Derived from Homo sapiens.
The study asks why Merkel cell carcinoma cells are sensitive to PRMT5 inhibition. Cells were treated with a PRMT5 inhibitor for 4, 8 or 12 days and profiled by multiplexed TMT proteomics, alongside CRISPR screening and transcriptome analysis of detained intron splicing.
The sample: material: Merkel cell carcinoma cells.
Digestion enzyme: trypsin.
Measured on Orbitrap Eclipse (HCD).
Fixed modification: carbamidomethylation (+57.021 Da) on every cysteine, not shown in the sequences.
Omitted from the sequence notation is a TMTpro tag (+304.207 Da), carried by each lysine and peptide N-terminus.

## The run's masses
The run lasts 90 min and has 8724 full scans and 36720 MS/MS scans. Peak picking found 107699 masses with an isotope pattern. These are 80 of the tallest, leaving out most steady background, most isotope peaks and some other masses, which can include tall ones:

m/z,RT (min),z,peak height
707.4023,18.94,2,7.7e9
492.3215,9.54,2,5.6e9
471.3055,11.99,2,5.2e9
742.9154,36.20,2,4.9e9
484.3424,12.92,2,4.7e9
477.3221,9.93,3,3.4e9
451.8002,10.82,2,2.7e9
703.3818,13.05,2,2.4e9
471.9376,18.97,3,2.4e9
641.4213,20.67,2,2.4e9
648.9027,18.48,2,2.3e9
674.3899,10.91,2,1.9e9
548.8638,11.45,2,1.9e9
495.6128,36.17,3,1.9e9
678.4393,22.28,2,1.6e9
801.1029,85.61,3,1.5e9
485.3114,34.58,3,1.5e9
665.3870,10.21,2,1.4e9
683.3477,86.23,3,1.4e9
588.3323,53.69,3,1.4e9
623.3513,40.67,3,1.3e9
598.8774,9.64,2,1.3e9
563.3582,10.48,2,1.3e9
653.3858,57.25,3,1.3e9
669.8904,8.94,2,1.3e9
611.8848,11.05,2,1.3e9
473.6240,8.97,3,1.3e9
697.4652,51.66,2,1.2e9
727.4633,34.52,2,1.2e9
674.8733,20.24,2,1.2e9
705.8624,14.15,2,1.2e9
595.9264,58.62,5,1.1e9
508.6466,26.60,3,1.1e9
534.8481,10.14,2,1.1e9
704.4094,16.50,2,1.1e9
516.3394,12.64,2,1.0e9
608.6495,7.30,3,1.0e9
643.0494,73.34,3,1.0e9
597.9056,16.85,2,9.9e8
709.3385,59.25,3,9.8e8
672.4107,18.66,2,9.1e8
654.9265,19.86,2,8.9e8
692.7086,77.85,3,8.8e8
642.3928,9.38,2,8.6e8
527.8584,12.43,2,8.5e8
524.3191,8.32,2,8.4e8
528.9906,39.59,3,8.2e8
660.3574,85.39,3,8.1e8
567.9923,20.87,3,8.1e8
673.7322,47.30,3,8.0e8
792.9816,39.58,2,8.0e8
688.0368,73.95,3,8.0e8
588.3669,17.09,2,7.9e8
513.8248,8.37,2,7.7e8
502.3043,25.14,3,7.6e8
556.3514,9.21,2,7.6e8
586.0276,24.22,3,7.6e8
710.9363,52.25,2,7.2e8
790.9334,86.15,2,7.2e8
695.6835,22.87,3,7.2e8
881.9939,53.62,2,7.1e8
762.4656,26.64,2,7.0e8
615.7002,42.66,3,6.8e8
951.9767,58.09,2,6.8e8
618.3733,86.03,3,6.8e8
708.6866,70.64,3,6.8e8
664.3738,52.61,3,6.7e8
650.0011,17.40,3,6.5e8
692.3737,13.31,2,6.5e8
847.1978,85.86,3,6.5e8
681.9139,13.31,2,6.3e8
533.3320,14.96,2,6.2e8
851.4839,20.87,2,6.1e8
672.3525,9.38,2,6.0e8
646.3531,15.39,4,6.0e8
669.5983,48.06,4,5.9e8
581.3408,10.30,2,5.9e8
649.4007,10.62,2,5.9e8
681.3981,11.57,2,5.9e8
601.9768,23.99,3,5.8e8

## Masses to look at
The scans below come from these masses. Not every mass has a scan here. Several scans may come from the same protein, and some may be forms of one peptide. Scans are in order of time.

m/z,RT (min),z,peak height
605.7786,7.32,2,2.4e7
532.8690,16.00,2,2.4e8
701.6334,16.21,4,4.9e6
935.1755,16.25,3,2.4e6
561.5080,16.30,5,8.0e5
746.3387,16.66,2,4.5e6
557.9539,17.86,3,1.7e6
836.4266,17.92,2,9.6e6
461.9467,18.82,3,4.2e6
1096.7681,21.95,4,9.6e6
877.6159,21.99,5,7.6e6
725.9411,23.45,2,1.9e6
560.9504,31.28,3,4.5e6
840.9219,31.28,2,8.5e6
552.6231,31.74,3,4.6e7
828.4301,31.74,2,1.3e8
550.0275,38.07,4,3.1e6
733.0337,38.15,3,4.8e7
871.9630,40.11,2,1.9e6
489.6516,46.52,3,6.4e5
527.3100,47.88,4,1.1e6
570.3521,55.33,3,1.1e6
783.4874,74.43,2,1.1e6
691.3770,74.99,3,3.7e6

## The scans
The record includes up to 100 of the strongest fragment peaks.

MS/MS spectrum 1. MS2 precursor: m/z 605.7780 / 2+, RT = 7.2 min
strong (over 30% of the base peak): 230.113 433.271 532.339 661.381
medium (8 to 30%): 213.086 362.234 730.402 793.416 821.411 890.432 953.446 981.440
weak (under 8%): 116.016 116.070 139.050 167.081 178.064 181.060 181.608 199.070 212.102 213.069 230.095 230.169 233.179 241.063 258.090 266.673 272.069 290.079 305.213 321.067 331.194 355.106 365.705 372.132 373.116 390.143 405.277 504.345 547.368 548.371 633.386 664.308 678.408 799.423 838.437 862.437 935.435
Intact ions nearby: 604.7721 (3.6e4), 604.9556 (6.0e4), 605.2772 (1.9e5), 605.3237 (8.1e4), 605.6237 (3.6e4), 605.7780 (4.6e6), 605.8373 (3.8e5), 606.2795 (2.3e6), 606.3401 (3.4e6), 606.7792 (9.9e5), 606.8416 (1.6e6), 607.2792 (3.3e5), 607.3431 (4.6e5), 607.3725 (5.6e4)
Putative peptide: GAVECCPN
Probability: 99%
From: DnaJ homolog subfamily A member 1 (DNAJA1, P31689)
Fragment ions:
212.102	y2-H2O
213.086	y2-NH3
230.095	CP-CO internal
230.113	y2
258.090	CP internal
272.069	EC-H2O internal
290.079	EC internal
305.213	intact tag
321.067	CC internal
362.234	b1
372.132	y3-H2O
373.116	y3-NH3
390.143	y3
405.277	a2
433.271	b2
504.345	a3
532.339	b3
633.386	a4
661.381	b4
793.416	a5
821.411	b5
953.446	a6
981.440	b6

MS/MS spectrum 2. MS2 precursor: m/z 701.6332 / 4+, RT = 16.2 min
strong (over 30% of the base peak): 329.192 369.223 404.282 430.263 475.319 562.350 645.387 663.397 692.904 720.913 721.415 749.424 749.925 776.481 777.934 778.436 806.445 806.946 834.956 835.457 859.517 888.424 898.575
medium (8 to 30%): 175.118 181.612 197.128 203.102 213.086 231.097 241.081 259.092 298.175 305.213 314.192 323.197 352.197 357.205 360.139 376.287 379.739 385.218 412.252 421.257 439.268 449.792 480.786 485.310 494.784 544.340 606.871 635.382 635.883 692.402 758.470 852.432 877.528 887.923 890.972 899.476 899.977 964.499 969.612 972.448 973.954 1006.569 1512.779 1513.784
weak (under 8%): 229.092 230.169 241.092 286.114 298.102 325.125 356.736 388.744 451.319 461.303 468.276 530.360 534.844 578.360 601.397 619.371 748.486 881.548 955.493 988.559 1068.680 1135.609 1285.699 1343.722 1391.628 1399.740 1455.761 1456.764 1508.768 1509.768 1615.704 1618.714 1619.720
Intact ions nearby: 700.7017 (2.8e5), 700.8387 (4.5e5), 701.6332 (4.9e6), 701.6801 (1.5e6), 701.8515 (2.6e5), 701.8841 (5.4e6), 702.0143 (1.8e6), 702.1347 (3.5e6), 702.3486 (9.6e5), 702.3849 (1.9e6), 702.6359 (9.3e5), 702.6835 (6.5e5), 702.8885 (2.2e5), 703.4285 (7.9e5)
Putative peptide: VASTLTEEGGGGGGGGGSVAPKPPR
Probability: 99%
From: Zinc finger protein 384 (ZNF384, Q8TF68)
Fragment ions:
175.118	y1
203.102	TE-CO internal
213.086	TE-H2O internal
229.092	GGGG internal
231.097	TE internal
241.081	EE-H2O internal
259.092	EE internal
305.213	intact tag
352.197	y3-NH3
360.139	TEE internal
369.223	y3
376.287	a1
404.282	b1
449.792	y5++
475.319	b2
485.310	y6++
530.360	PK internal
534.844	y7++
544.340	b3-H2O
562.350	b3
578.360	y8++
601.397	APK internal
606.871	y9++
635.382	y10++
635.883	y10++ iso1
645.387	b4-H2O
663.397	b4
692.402	y12++
692.904	y12++ iso1
720.913	y13++
721.415	y13++ iso1
748.486	a5
749.424	y14++
749.925	y14++ iso1
758.470	b5-H2O
776.481	b5
777.934	y15++
778.436	y15++ iso1
806.445	y16++
806.946	y16++ iso1
834.956	y17++
835.457	y17++ iso1
859.517	b6-H2O
877.528	b6
881.548	y5-NH3
890.972	y18-NH3++
898.575	y5
899.476	y18++
899.977	y18++ iso1
955.493	y19-NH3++
969.612	y6
988.559	b7-H2O
1006.569	b7
1068.680	y7
1135.609	b8

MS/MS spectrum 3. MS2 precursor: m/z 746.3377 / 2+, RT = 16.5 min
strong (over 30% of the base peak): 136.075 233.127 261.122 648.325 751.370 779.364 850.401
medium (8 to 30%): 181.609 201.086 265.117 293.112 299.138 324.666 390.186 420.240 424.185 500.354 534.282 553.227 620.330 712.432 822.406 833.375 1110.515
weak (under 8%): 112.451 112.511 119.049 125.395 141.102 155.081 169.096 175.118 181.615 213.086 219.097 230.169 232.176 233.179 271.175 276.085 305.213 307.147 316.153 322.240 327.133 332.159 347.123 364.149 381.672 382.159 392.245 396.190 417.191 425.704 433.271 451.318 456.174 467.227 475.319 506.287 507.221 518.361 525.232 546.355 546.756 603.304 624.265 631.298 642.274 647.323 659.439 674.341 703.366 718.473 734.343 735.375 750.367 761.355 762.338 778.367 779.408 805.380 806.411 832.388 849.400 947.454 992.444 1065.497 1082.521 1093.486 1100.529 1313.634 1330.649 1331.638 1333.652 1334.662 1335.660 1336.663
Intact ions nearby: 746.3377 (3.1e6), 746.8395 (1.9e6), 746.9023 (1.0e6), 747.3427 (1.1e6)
Putative peptide: DNNMAPYYEA
Probability: 99%
From: 26S proteasome non-ATPase regulatory subunit 6 (PSMD6, Q15008)
Fragment ions:
136.075	imm. Y
141.102	AP-CO internal
169.096	AP internal
201.086	y2-H2O
219.097	y2
233.127	PY-CO internal
261.122	PY internal
265.117	YE-CO internal
293.112	YE internal
299.138	YY-CO internal
305.213	intact tag
327.133	YY internal
332.159	APY internal
364.149	y3-H2O
382.159	y3
392.245	a1
420.240	b1
424.185	PYY internal
456.174	YYE internal
506.287	a2
534.282	b2
553.227	PYYE internal
620.330	a3
624.265	y5-H2O
631.298	b3-NH3
642.274	y5
648.325	b3
751.370	a4
761.355	b4-H2O
762.338	b4-NH3
779.364	b4
822.406	a5
832.388	b5-H2O
833.375	b5-NH3
850.401	b5
947.454	b6
1082.521	a7
1093.486	b7-NH3
1110.515	b7

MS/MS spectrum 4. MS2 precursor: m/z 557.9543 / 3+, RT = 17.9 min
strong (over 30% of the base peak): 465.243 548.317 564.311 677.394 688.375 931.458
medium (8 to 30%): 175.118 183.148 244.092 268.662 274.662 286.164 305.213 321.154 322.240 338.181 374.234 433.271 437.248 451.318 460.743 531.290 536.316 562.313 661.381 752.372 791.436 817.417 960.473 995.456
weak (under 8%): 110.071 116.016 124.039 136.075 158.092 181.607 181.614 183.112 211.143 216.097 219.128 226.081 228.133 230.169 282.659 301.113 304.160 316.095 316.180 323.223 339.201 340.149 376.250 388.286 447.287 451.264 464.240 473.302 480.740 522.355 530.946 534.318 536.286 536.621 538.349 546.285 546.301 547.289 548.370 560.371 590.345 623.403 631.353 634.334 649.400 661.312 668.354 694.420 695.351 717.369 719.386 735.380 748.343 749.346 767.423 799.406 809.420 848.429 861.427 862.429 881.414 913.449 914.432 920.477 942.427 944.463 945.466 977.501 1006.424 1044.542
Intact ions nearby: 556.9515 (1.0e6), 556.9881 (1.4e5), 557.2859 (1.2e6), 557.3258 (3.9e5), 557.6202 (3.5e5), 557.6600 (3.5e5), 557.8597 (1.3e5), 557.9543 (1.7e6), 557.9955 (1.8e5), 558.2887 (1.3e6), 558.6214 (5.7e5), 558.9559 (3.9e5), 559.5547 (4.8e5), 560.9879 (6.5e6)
Putative peptide: CVLNEGM[+15.9949]PIYR
Probability: 99%
From: DnaJ homolog subfamily A member 1 (DNAJA1, P31689)
Fragment ions:
136.075	imm. Y
158.092	y1-NH3
175.118	y1
183.148	PI-CO internal
211.143	PI internal
216.097	NE-CO internal
226.081	NE-H2O internal
228.133	LN internal
244.092	NE internal
274.662	y4++
301.113	NEG internal
305.213	intact tag
321.154	y2-NH3
338.181	y2
437.248	a1
451.264	y3
465.243	b1
531.290	y4-NH3
536.316	a2
536.621	parent-CH4SO+++
546.301	b2-H2O
548.317	y4
564.311	b2
631.353	y5-CH4SO
649.400	a3
677.394	b3
688.375	y6-CH4SO
695.351	y5
752.372	y6
791.436	b4
817.417	y7-CH4SO
881.414	y7
920.477	b5
931.458	y8-CH4SO
960.473	b6-NH3
977.501	b6
995.456	y8
1044.542	y9-CH4SO

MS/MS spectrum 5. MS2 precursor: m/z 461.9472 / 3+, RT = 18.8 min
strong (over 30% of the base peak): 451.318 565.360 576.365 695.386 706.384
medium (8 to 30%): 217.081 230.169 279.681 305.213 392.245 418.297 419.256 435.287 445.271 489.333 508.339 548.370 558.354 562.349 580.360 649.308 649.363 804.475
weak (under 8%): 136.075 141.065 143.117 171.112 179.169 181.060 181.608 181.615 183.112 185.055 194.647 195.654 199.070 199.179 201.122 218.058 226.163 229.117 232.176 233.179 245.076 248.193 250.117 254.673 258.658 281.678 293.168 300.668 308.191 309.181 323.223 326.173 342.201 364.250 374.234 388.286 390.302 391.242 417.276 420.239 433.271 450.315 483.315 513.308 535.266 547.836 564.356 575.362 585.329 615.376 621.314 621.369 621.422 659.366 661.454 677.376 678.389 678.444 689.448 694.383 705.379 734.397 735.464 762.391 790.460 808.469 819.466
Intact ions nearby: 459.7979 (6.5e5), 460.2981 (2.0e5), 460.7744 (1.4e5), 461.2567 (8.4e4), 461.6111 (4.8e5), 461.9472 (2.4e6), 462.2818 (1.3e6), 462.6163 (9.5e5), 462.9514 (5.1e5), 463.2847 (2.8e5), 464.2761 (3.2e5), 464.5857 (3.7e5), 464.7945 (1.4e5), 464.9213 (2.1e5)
Putative peptide: SALLDEK
Probability: 30%
Fragment ions:
201.122	LD-CO internal
217.081	DE-CO internal
226.163	y1++
229.117	LD internal
245.076	DE internal
281.678	y2-H2O++
305.213	intact tag
342.201	LLD internal
364.250	a1
392.245	b1
435.287	a2
445.271	b2-H2O
451.318	y1
548.370	a3
558.354	b3-H2O
562.349	y2-H2O
576.365	b3
580.360	y2
661.454	a4
677.376	y3-H2O
689.448	b4
695.386	y3
790.460	y4-H2O
804.475	b5
808.469	y4

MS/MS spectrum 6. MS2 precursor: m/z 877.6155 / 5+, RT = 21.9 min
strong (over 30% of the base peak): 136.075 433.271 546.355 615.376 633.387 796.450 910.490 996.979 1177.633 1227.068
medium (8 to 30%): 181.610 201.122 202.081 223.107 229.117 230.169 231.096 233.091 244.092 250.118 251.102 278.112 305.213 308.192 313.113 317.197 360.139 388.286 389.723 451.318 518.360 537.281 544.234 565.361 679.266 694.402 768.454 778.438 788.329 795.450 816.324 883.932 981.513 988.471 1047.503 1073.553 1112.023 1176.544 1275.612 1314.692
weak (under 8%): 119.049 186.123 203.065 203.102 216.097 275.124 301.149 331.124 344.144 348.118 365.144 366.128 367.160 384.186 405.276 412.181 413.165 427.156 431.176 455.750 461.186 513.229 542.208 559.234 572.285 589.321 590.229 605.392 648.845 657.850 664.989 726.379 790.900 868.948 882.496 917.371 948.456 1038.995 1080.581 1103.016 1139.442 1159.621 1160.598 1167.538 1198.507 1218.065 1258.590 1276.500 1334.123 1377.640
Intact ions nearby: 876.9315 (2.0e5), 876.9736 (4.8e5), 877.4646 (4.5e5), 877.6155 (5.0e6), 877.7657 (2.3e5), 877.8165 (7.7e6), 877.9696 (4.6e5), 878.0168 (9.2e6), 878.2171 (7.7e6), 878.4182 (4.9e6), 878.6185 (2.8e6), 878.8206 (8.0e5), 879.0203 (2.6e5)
Putative peptide: QISYNYSDLDQSNVTEETPEGEEHHPVADTENK
Probability: 98%
From: SERPINE1 mRNA-binding protein 1 (SERBP1, Q8NC51)
Fragment ions:
136.075	imm. Y
201.122	IS internal
202.081	SN internal
203.065	SD internal
203.102	TE-CO internal
216.097	QS internal
223.107	SY-CO internal
229.117	DL internal
231.096	TE internal
233.091	SY-H2O internal
244.092	DQ internal
250.118	YN-CO internal
251.102	SY internal
275.124	HH internal
278.112	YN internal
301.149	SNV internal
305.213	intact tag
313.113	DQS-H2O internal
331.124	DQS internal
344.144	DLD internal
348.118	YSD-H2O internal
360.139	TEE internal
365.144	SYN internal
366.128	YSD internal
405.276	a1
413.165	PEGE internal
431.176	SDLD internal
433.271	b1
451.318	y1
461.186	TEET internal
518.360	a2
542.208	PEGEE internal
546.355	b2
565.361	y2
589.321	y8++
605.392	a3
615.376	b3-H2O
633.387	b3
648.845	y9-H2O++
657.850	y9++
664.989	y15+++
679.266	PEGEEH internal
694.402	y3
726.379	y10++
768.454	a4
778.438	b4-H2O
790.900	y11++
795.450	y4
796.450	b4
882.496	a5
883.932	y13++
910.490	b5
948.456	y14++
981.513	y6
988.471	y15-NH3++
996.979	y15++
1038.995	y16-NH3++
1047.503	y16++
1073.553	b6
1080.581	y7
1103.016	y17-H2O++
1112.023	y17++
1159.621	y8-H2O
1167.538	y18-H2O++
1176.544	y18++
1177.633	y8
1218.065	y19-H2O++
1227.068	y19++
1258.590	b8-NH3
1275.612	b8
1314.692	y9

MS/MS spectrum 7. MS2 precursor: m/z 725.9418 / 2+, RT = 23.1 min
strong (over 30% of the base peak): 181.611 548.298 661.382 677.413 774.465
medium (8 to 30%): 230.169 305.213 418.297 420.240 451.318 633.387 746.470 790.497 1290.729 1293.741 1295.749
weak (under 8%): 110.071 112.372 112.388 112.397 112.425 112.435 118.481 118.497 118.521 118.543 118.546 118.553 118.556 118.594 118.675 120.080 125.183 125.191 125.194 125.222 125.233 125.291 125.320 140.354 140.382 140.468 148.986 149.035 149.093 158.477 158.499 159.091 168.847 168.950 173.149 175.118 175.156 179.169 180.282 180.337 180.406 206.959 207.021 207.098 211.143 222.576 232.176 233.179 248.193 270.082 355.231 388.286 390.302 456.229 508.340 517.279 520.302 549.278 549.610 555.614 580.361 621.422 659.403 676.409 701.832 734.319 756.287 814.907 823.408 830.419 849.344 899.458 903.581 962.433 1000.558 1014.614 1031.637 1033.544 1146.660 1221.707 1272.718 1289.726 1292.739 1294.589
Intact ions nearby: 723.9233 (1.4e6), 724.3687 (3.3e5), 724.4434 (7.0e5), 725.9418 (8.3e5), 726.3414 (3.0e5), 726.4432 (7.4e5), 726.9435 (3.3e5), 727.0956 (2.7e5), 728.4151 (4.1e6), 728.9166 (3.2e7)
Putative peptide: DQLLPEK
Probability: 99%
From: Zinc finger protein 384 (ZNF384, Q8TF68)
Fragment ions:
211.143	LP internal
305.213	intact tag
355.231	QLL internal
420.240	b1
451.318	y1
520.302	a2
548.298	b2
580.361	y2
633.387	a3
659.403	y3-H2O
661.382	b3
677.413	y3
746.470	a4
774.465	b4
790.497	y4
903.581	y5
1000.558	b6
1014.614	y6-NH3
1031.637	y6

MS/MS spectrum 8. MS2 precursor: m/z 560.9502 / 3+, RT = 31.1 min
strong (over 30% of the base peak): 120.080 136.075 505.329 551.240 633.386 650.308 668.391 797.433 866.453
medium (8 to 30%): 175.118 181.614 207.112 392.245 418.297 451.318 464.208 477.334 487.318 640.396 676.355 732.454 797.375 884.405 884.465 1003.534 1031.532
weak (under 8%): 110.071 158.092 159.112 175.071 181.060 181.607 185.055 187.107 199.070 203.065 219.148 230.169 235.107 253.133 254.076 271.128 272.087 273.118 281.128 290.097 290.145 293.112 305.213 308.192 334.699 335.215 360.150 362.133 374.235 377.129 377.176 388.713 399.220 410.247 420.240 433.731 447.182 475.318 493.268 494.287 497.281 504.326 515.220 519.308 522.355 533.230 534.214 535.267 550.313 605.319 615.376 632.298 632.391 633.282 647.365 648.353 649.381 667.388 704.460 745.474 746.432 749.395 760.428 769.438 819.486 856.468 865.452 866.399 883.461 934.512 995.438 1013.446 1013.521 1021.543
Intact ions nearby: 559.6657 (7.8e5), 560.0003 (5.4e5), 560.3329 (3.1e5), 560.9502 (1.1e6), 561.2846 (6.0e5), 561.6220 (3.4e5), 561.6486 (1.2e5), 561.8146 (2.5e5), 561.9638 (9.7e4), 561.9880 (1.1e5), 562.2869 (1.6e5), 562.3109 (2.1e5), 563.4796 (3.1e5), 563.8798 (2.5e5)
Putative peptide: SLYESFVSSSDR
Probability: 99%
From: Negative elongation factor E (NELFE, P18615)
Fragment ions:
120.080	imm. F
136.075	imm. Y
158.092	y1-NH3
159.112	VS-CO internal
175.071	SS internal
175.118	y1
185.055	SD-H2O internal
187.107	VS internal
203.065	SD internal
207.112	SF-CO internal
235.107	SF internal
272.087	SSD-H2O internal
273.118	y2-NH3
290.097	SSD internal
290.145	y2
293.112	YE internal
305.213	intact tag
360.150	y3-NH3
377.129	SSSD internal
377.176	y3
392.245	b1
447.182	y4-NH3
464.208	y4
477.334	a2
487.318	b2-H2O
505.329	b2
533.230	y5-H2O
534.214	y5-NH3
551.240	y5
632.298	y6-H2O
633.282	y6-NH3
640.396	a3
650.308	y6
668.391	b3
769.438	a4
797.375	y7
797.433	b4
856.468	a5
866.399	y8-H2O
866.453	b5-H2O
884.405	y8
884.465	b5
995.438	y9-H2O
1003.534	a6
1013.446	y9
1013.521	b6-H2O
1031.532	b6

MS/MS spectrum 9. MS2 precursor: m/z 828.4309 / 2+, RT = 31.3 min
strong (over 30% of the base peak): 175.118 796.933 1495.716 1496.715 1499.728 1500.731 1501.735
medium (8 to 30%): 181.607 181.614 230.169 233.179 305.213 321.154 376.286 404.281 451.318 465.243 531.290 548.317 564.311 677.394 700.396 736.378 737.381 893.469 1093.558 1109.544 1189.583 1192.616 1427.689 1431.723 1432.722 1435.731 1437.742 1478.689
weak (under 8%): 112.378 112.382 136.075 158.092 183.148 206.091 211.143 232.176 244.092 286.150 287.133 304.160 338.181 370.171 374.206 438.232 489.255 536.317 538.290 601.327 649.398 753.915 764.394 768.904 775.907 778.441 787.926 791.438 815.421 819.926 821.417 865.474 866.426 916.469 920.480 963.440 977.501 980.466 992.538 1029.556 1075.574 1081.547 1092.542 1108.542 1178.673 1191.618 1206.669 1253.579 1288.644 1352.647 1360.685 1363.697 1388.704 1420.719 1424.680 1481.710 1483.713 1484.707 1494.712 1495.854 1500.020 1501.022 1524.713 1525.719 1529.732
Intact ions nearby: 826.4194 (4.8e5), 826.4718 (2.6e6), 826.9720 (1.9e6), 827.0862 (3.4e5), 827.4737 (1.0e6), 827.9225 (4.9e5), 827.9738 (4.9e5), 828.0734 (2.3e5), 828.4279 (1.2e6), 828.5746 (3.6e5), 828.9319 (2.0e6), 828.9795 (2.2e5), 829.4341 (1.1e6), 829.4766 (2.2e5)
Relative to scan 4, this peptide measures about 15.99 Da lighter. Recurring here: scan 4's b2, b3, b4, b5, b6, y1, y2 and y4. Moved by the same mass: scan 4's y6 to 736.378.
Putative peptide: CVLNEGMPIYR
Probability: 99%
From: DnaJ homolog subfamily A member 1 (DNAJA1, P31689)
Fragment ions:
136.075	imm. Y
158.092	y1-NH3
175.118	y1
305.213	intact tag
321.154	y2-NH3
338.181	y2
465.243	b1
531.290	y4-NH3
536.317	a2
548.317	y4
564.311	b2
649.398	a3
677.394	b3
736.378	y6
791.438	b4
920.480	b5
977.501	b6
1092.542	y9
1108.542	b7
1191.618	y10

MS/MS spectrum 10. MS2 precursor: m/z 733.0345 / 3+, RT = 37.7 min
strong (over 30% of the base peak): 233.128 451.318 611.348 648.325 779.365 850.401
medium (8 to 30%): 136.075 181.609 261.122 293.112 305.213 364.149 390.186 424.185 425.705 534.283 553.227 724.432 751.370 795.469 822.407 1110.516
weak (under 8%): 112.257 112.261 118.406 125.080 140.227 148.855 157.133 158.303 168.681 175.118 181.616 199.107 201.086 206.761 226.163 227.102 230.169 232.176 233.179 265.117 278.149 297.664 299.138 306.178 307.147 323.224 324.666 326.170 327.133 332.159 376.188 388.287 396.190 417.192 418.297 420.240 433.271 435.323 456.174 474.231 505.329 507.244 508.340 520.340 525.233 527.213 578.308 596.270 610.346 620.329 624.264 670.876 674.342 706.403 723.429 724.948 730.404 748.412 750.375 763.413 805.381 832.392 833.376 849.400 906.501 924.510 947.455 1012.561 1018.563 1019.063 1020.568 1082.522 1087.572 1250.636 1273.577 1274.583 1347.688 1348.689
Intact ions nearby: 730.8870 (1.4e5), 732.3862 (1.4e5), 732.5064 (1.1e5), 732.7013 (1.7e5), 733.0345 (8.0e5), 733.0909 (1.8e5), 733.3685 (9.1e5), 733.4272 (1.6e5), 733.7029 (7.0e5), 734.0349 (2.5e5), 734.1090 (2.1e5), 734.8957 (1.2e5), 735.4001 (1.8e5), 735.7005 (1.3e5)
Against scan 3, this peptide measures about 705.42 Da heavier. Recurring here: that scan's b1, b2, b3, b4, b5, b6 and b7. Moved by the same mass: scan 3's y2 to 924.510 (y5 here), y3 to 1087.572 (y6 here), y5 to 1347.688 (y8 here).
Putative peptide: DNNMAPYYEALCK
Probability: 99%
From: 26S proteasome non-ATPase regulatory subunit 6 (PSMD6, Q15008)
Fragment ions:
136.075	imm. Y
201.086	EA internal
226.163	y1++
233.128	PY-CO internal
261.122	PY internal
265.117	YE-CO internal
293.112	YE internal
297.664	y2-NH3++
299.138	YY-CO internal
305.213	intact tag
306.178	y2++
327.133	YY internal
332.159	APY internal
364.149	YEA internal
420.240	b1
424.185	PYY internal
451.318	y1
456.174	YYE internal
527.213	YYEA internal
534.283	b2
553.227	PYYE internal
611.348	y2
620.329	a3
624.264	PYYEA internal
648.325	b3
674.342	y8++
724.432	y3
751.370	a4
779.365	b4
795.469	y4
822.407	a5
832.392	b5-H2O
833.376	b5-NH3
850.401	b5
906.501	y5-H2O
924.510	y5
947.455	b6
1082.522	a7
1087.572	y6
1110.516	b7
1250.636	y7
1273.577	b8
1274.583	b8 iso1
1347.688	y8
1348.689	y8 iso1

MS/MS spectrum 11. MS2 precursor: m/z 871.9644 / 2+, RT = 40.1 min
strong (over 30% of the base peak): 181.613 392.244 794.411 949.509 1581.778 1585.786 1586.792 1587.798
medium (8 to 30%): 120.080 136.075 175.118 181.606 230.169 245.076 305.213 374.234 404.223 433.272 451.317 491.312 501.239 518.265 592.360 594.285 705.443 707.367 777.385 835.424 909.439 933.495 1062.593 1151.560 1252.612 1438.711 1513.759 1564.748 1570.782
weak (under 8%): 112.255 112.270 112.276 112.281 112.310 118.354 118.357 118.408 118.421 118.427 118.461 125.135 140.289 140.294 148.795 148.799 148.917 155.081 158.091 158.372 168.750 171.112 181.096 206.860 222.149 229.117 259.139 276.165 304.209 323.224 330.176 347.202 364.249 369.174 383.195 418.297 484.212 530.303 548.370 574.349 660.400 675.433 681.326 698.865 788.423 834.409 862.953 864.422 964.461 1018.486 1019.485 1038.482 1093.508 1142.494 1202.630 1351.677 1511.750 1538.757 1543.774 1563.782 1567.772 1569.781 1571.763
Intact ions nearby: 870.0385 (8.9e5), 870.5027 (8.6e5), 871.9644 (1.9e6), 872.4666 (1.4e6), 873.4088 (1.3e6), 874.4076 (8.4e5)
Putative peptide: SVTLEDLYNGATR
Probability: 99%
From: DnaJ homolog subfamily A member 1 (DNAJA1, P31689)
Fragment ions:
136.075	imm. Y
158.091	y1-NH3
175.118	y1
259.139	y2-NH3
276.165	y2
305.213	intact tag
330.176	y3-NH3
347.202	y3
364.249	a1
392.244	b1
404.223	y4
491.312	b2
501.239	y5-NH3
518.265	y5
574.349	b3-H2O
592.360	b3
681.326	y6
705.443	b4
777.385	y7-NH3
794.411	y7
862.953	parent-H2O++
909.439	y8
949.509	b6
1038.482	y9
1062.593	b7
1151.560	y10
1252.612	y11
1351.677	y12

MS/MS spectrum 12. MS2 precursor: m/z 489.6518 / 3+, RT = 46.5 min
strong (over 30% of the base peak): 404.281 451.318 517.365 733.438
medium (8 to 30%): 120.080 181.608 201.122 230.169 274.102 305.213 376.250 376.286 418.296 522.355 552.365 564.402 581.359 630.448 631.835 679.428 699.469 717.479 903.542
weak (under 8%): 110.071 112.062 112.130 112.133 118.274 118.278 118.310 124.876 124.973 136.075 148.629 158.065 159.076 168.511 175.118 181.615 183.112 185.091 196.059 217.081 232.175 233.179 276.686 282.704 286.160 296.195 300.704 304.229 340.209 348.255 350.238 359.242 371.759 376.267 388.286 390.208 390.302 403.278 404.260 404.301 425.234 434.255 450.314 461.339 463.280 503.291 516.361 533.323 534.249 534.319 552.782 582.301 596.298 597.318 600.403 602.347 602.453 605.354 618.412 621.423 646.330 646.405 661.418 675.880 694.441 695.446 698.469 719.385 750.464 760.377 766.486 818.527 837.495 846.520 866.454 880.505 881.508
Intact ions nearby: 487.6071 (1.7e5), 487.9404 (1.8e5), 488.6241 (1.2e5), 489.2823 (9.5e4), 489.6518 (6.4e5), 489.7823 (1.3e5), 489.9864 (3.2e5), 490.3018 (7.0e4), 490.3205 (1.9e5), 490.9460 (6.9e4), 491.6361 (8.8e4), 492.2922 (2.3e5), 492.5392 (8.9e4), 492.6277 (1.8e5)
Putative peptide: VLLSADLK
Probability: 99%
From: Sodium-independent sulfate anion transporter (SLC26A11, Q86WA9)
Fragment ions:
159.076	SA internal
183.112	LS-H2O internal
201.122	LS internal
274.102	SAD internal
282.704	y2++
305.213	intact tag
376.286	a1
404.281	b1
451.318	y1
517.365	b2
564.402	y2
602.453	a3
630.448	b3
661.418	y3-H2O
679.428	y3
699.469	b4-H2O
717.479	b4
733.438	y4-NH3
750.464	y4
837.495	y5
903.542	b6

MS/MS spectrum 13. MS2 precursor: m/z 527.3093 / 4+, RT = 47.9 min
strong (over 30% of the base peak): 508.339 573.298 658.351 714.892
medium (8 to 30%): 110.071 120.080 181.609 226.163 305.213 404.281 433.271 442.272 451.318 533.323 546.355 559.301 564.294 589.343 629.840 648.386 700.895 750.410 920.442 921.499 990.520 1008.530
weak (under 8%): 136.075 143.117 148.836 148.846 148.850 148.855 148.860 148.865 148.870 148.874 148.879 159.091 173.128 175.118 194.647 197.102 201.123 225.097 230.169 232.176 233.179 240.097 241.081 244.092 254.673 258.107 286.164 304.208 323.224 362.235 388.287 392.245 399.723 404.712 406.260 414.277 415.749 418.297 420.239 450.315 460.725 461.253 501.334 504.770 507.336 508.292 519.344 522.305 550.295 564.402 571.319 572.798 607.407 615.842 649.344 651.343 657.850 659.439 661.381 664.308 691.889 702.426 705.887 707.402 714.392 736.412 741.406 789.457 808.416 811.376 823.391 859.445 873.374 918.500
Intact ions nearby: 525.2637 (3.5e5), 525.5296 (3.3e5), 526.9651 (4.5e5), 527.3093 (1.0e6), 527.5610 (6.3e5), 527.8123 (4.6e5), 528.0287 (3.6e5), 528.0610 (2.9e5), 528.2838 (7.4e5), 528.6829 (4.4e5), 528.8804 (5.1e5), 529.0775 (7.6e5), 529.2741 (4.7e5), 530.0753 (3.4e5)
Putative peptide: TIECISHIGLAVGK
Probability: 99%
From: Ran-binding protein 6 (RANBP6, O60518)
Fragment ions:
110.071	imm. H
173.128	IS-CO internal
197.102	SH-CO internal
201.123	IS internal
225.097	SH internal
226.163	y1++
254.673	y2++
304.208	y3++
305.213	intact tag
406.260	b1
451.318	y1
501.334	b2-H2O
508.339	y2
519.344	b2
564.294	b7-H2O++
573.298	b7++
607.407	y3
629.840	b8++
648.386	b3
649.344	b9-H2O++
658.351	b9++
705.887	b10-H2O++
714.892	b10++
741.406	b11-H2O++
750.410	b11++
808.416	b4
921.499	b5
990.520	b6-H2O
1008.530	b6

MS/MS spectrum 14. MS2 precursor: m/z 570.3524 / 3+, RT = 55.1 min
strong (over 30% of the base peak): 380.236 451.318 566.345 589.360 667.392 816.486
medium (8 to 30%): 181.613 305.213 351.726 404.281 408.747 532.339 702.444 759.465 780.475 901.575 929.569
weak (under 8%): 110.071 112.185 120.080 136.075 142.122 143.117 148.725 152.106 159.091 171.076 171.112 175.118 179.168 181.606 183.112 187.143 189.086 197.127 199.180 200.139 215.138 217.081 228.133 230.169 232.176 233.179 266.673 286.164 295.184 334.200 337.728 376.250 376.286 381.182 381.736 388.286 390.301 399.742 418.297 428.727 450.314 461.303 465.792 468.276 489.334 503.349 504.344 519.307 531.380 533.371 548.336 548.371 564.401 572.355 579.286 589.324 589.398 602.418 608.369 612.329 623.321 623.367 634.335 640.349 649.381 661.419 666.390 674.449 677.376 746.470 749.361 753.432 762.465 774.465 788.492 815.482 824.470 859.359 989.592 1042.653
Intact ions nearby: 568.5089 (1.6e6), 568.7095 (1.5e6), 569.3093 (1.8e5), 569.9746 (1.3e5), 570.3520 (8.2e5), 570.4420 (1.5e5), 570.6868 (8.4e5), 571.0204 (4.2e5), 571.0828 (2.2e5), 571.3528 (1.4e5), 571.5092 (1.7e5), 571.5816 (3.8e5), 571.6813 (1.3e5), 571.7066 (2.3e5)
Putative peptide: VGAGLGGLLTDK
Probability: 99%
From: AP-5 complex subunit beta-1 (AP5B1, Q2VPB7)
Fragment ions:
143.117	GL-CO internal
171.112	GL internal
187.143	LT-CO internal
189.086	TD-CO internal
197.127	LT-H2O internal
215.138	LT internal
217.081	TD internal
228.133	GLG internal
305.213	intact tag
334.200	y3++
376.286	a1
381.736	y4-H2O++
404.281	b1
451.318	y1
461.303	b2
504.344	a3
532.339	b3
548.336	y2-H2O
566.345	y2
589.360	b4
649.381	y3-H2O
667.392	y3
674.449	a5
702.444	b5
759.465	b6
762.465	y4-H2O
780.475	y4
788.492	a7
816.486	b7
901.575	a8
929.569	b8
989.592	y7-H2O
1042.653	b9

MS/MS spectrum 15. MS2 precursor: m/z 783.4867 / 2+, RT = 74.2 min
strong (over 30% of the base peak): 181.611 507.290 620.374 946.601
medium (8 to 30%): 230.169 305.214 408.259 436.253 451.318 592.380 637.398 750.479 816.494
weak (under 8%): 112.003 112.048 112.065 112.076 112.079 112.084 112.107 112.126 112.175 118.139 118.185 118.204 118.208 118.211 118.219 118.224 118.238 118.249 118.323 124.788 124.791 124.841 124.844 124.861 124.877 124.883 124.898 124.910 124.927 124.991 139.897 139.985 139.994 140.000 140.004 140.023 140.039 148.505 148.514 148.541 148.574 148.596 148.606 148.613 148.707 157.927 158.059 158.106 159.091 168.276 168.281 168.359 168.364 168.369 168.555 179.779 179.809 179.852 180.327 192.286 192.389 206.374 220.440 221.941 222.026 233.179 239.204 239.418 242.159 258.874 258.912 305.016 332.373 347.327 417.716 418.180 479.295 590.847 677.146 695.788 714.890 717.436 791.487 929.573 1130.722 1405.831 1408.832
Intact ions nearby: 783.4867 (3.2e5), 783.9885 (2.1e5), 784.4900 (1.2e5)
Putative peptide: MAIPVLWK
Probability: 99%
From: Methyl-CpG-binding domain protein 4 (MBD4, O95243)
Fragment ions:
159.091	imm. W
305.214	intact tag
408.259	a1
436.253	b1
451.318	y1
479.295	a2
507.290	b2
592.380	a3
620.374	b3
637.398	y2
750.479	y3
816.494	b5
929.573	b6
946.601	y5
1130.722	y7

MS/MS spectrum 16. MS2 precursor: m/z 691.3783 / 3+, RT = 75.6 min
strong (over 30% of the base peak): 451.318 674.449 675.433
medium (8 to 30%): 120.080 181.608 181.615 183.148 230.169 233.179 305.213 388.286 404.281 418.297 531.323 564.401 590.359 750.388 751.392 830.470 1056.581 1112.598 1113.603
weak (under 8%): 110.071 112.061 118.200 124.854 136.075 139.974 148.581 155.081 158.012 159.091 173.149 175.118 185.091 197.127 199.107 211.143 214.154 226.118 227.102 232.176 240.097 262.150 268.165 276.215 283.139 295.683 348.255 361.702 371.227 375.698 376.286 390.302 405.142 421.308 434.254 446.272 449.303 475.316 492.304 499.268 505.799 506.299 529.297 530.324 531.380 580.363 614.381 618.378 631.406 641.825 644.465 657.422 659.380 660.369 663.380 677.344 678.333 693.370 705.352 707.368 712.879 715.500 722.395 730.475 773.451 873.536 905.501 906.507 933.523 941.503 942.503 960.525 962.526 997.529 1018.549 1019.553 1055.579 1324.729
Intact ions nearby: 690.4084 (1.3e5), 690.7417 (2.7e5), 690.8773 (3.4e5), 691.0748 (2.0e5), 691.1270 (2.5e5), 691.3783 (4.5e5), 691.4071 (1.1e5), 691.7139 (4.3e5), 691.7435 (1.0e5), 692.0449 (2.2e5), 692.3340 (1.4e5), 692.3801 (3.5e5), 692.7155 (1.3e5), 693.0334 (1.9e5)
Putative peptide: VWCPLGPQGLEGLVSR
Probability: 99%
From: AP-5 complex subunit beta-1 (AP5B1, Q2VPB7)
Fragment ions:
159.091	imm. W
175.118	y1
262.150	y2
305.213	intact tag
376.286	a1
404.281	b1
531.323	y5
590.359	b2
660.369	y6
722.395	a3
750.388	b3
773.451	y7
830.470	y8
941.503	y9-NH3
960.525	b5
1055.579	y10
1112.598	y11

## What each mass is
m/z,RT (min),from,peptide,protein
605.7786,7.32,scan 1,GAVECCPN,DNAJA1
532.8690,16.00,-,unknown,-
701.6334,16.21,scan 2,VASTLTEEGGGGGGGGGSVAPKPPR,ZNF384
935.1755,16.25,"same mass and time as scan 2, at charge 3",VASTLTEEGGGGGGGGGSVAPKPPR,ZNF384
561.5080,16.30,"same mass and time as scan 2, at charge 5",VASTLTEEGGGGGGGGGSVAPKPPR,ZNF384
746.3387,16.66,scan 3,DNNMAPYYEA,PSMD6
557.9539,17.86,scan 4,CVLNEGM[+15.9949]PIYR,DNAJA1
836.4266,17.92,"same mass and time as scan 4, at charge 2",CVLNEGM[+15.9949]PIYR,DNAJA1
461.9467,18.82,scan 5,SALLDEK (only a guess),-
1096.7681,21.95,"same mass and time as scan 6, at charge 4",QISYNYSDLDQSNVTEETPEGEEHHPVADTENK,SERBP1
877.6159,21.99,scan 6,QISYNYSDLDQSNVTEETPEGEEHHPVADTENK,SERBP1
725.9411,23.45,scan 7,DQLLPEK,ZNF384
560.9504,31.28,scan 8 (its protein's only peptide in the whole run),SLYESFVSSSDR,NELFE (rests on one peptide)
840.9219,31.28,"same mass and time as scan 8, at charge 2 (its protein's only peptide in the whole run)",SLYESFVSSSDR,NELFE (rests on one peptide)
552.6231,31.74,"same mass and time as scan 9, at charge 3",CVLNEGMPIYR,DNAJA1
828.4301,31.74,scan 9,CVLNEGMPIYR,DNAJA1
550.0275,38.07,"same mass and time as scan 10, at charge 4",DNNMAPYYEALCK,PSMD6
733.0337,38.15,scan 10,DNNMAPYYEALCK,PSMD6
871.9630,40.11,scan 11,SVTLEDLYNGATR,DNAJA1
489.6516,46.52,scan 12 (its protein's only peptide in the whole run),VLLSADLK,SLC26A11 (rests on one peptide)
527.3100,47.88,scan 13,TIECISHIGLAVGK,RANBP6
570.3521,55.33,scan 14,VGAGLGGLLTDK,AP5B1
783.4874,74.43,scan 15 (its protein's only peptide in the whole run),MAIPVLWK,MBD4 (rests on one peptide)
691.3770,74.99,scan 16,VWCPLGPQGLEGLVSR,AP5B1

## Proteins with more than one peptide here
- Scans 1, 4, 9 and 11: 3 peptides of DnaJ homolog subfamily A member 1 (DNAJA1, P31689). These scans cover residues 112-124, 145-152 and 302-312 of its 397 residues.
- Scans 2 and 7: 2 peptides of Zinc finger protein 384 (ZNF384, Q8TF68). These scans cover residues 34-40 and 168-192 of its 577 residues.
- Scans 3 and 10: 2 peptides of 26S proteasome non-ATPase regulatory subunit 6 (PSMD6, Q15008). These scans cover residues 47-59 of its 389 residues.
- Scans 14 and 16: 2 peptides of AP-5 complex subunit beta-1 (AP5B1, Q2VPB7). These scans cover residues 203-214 and 798-813 of its 878 residues.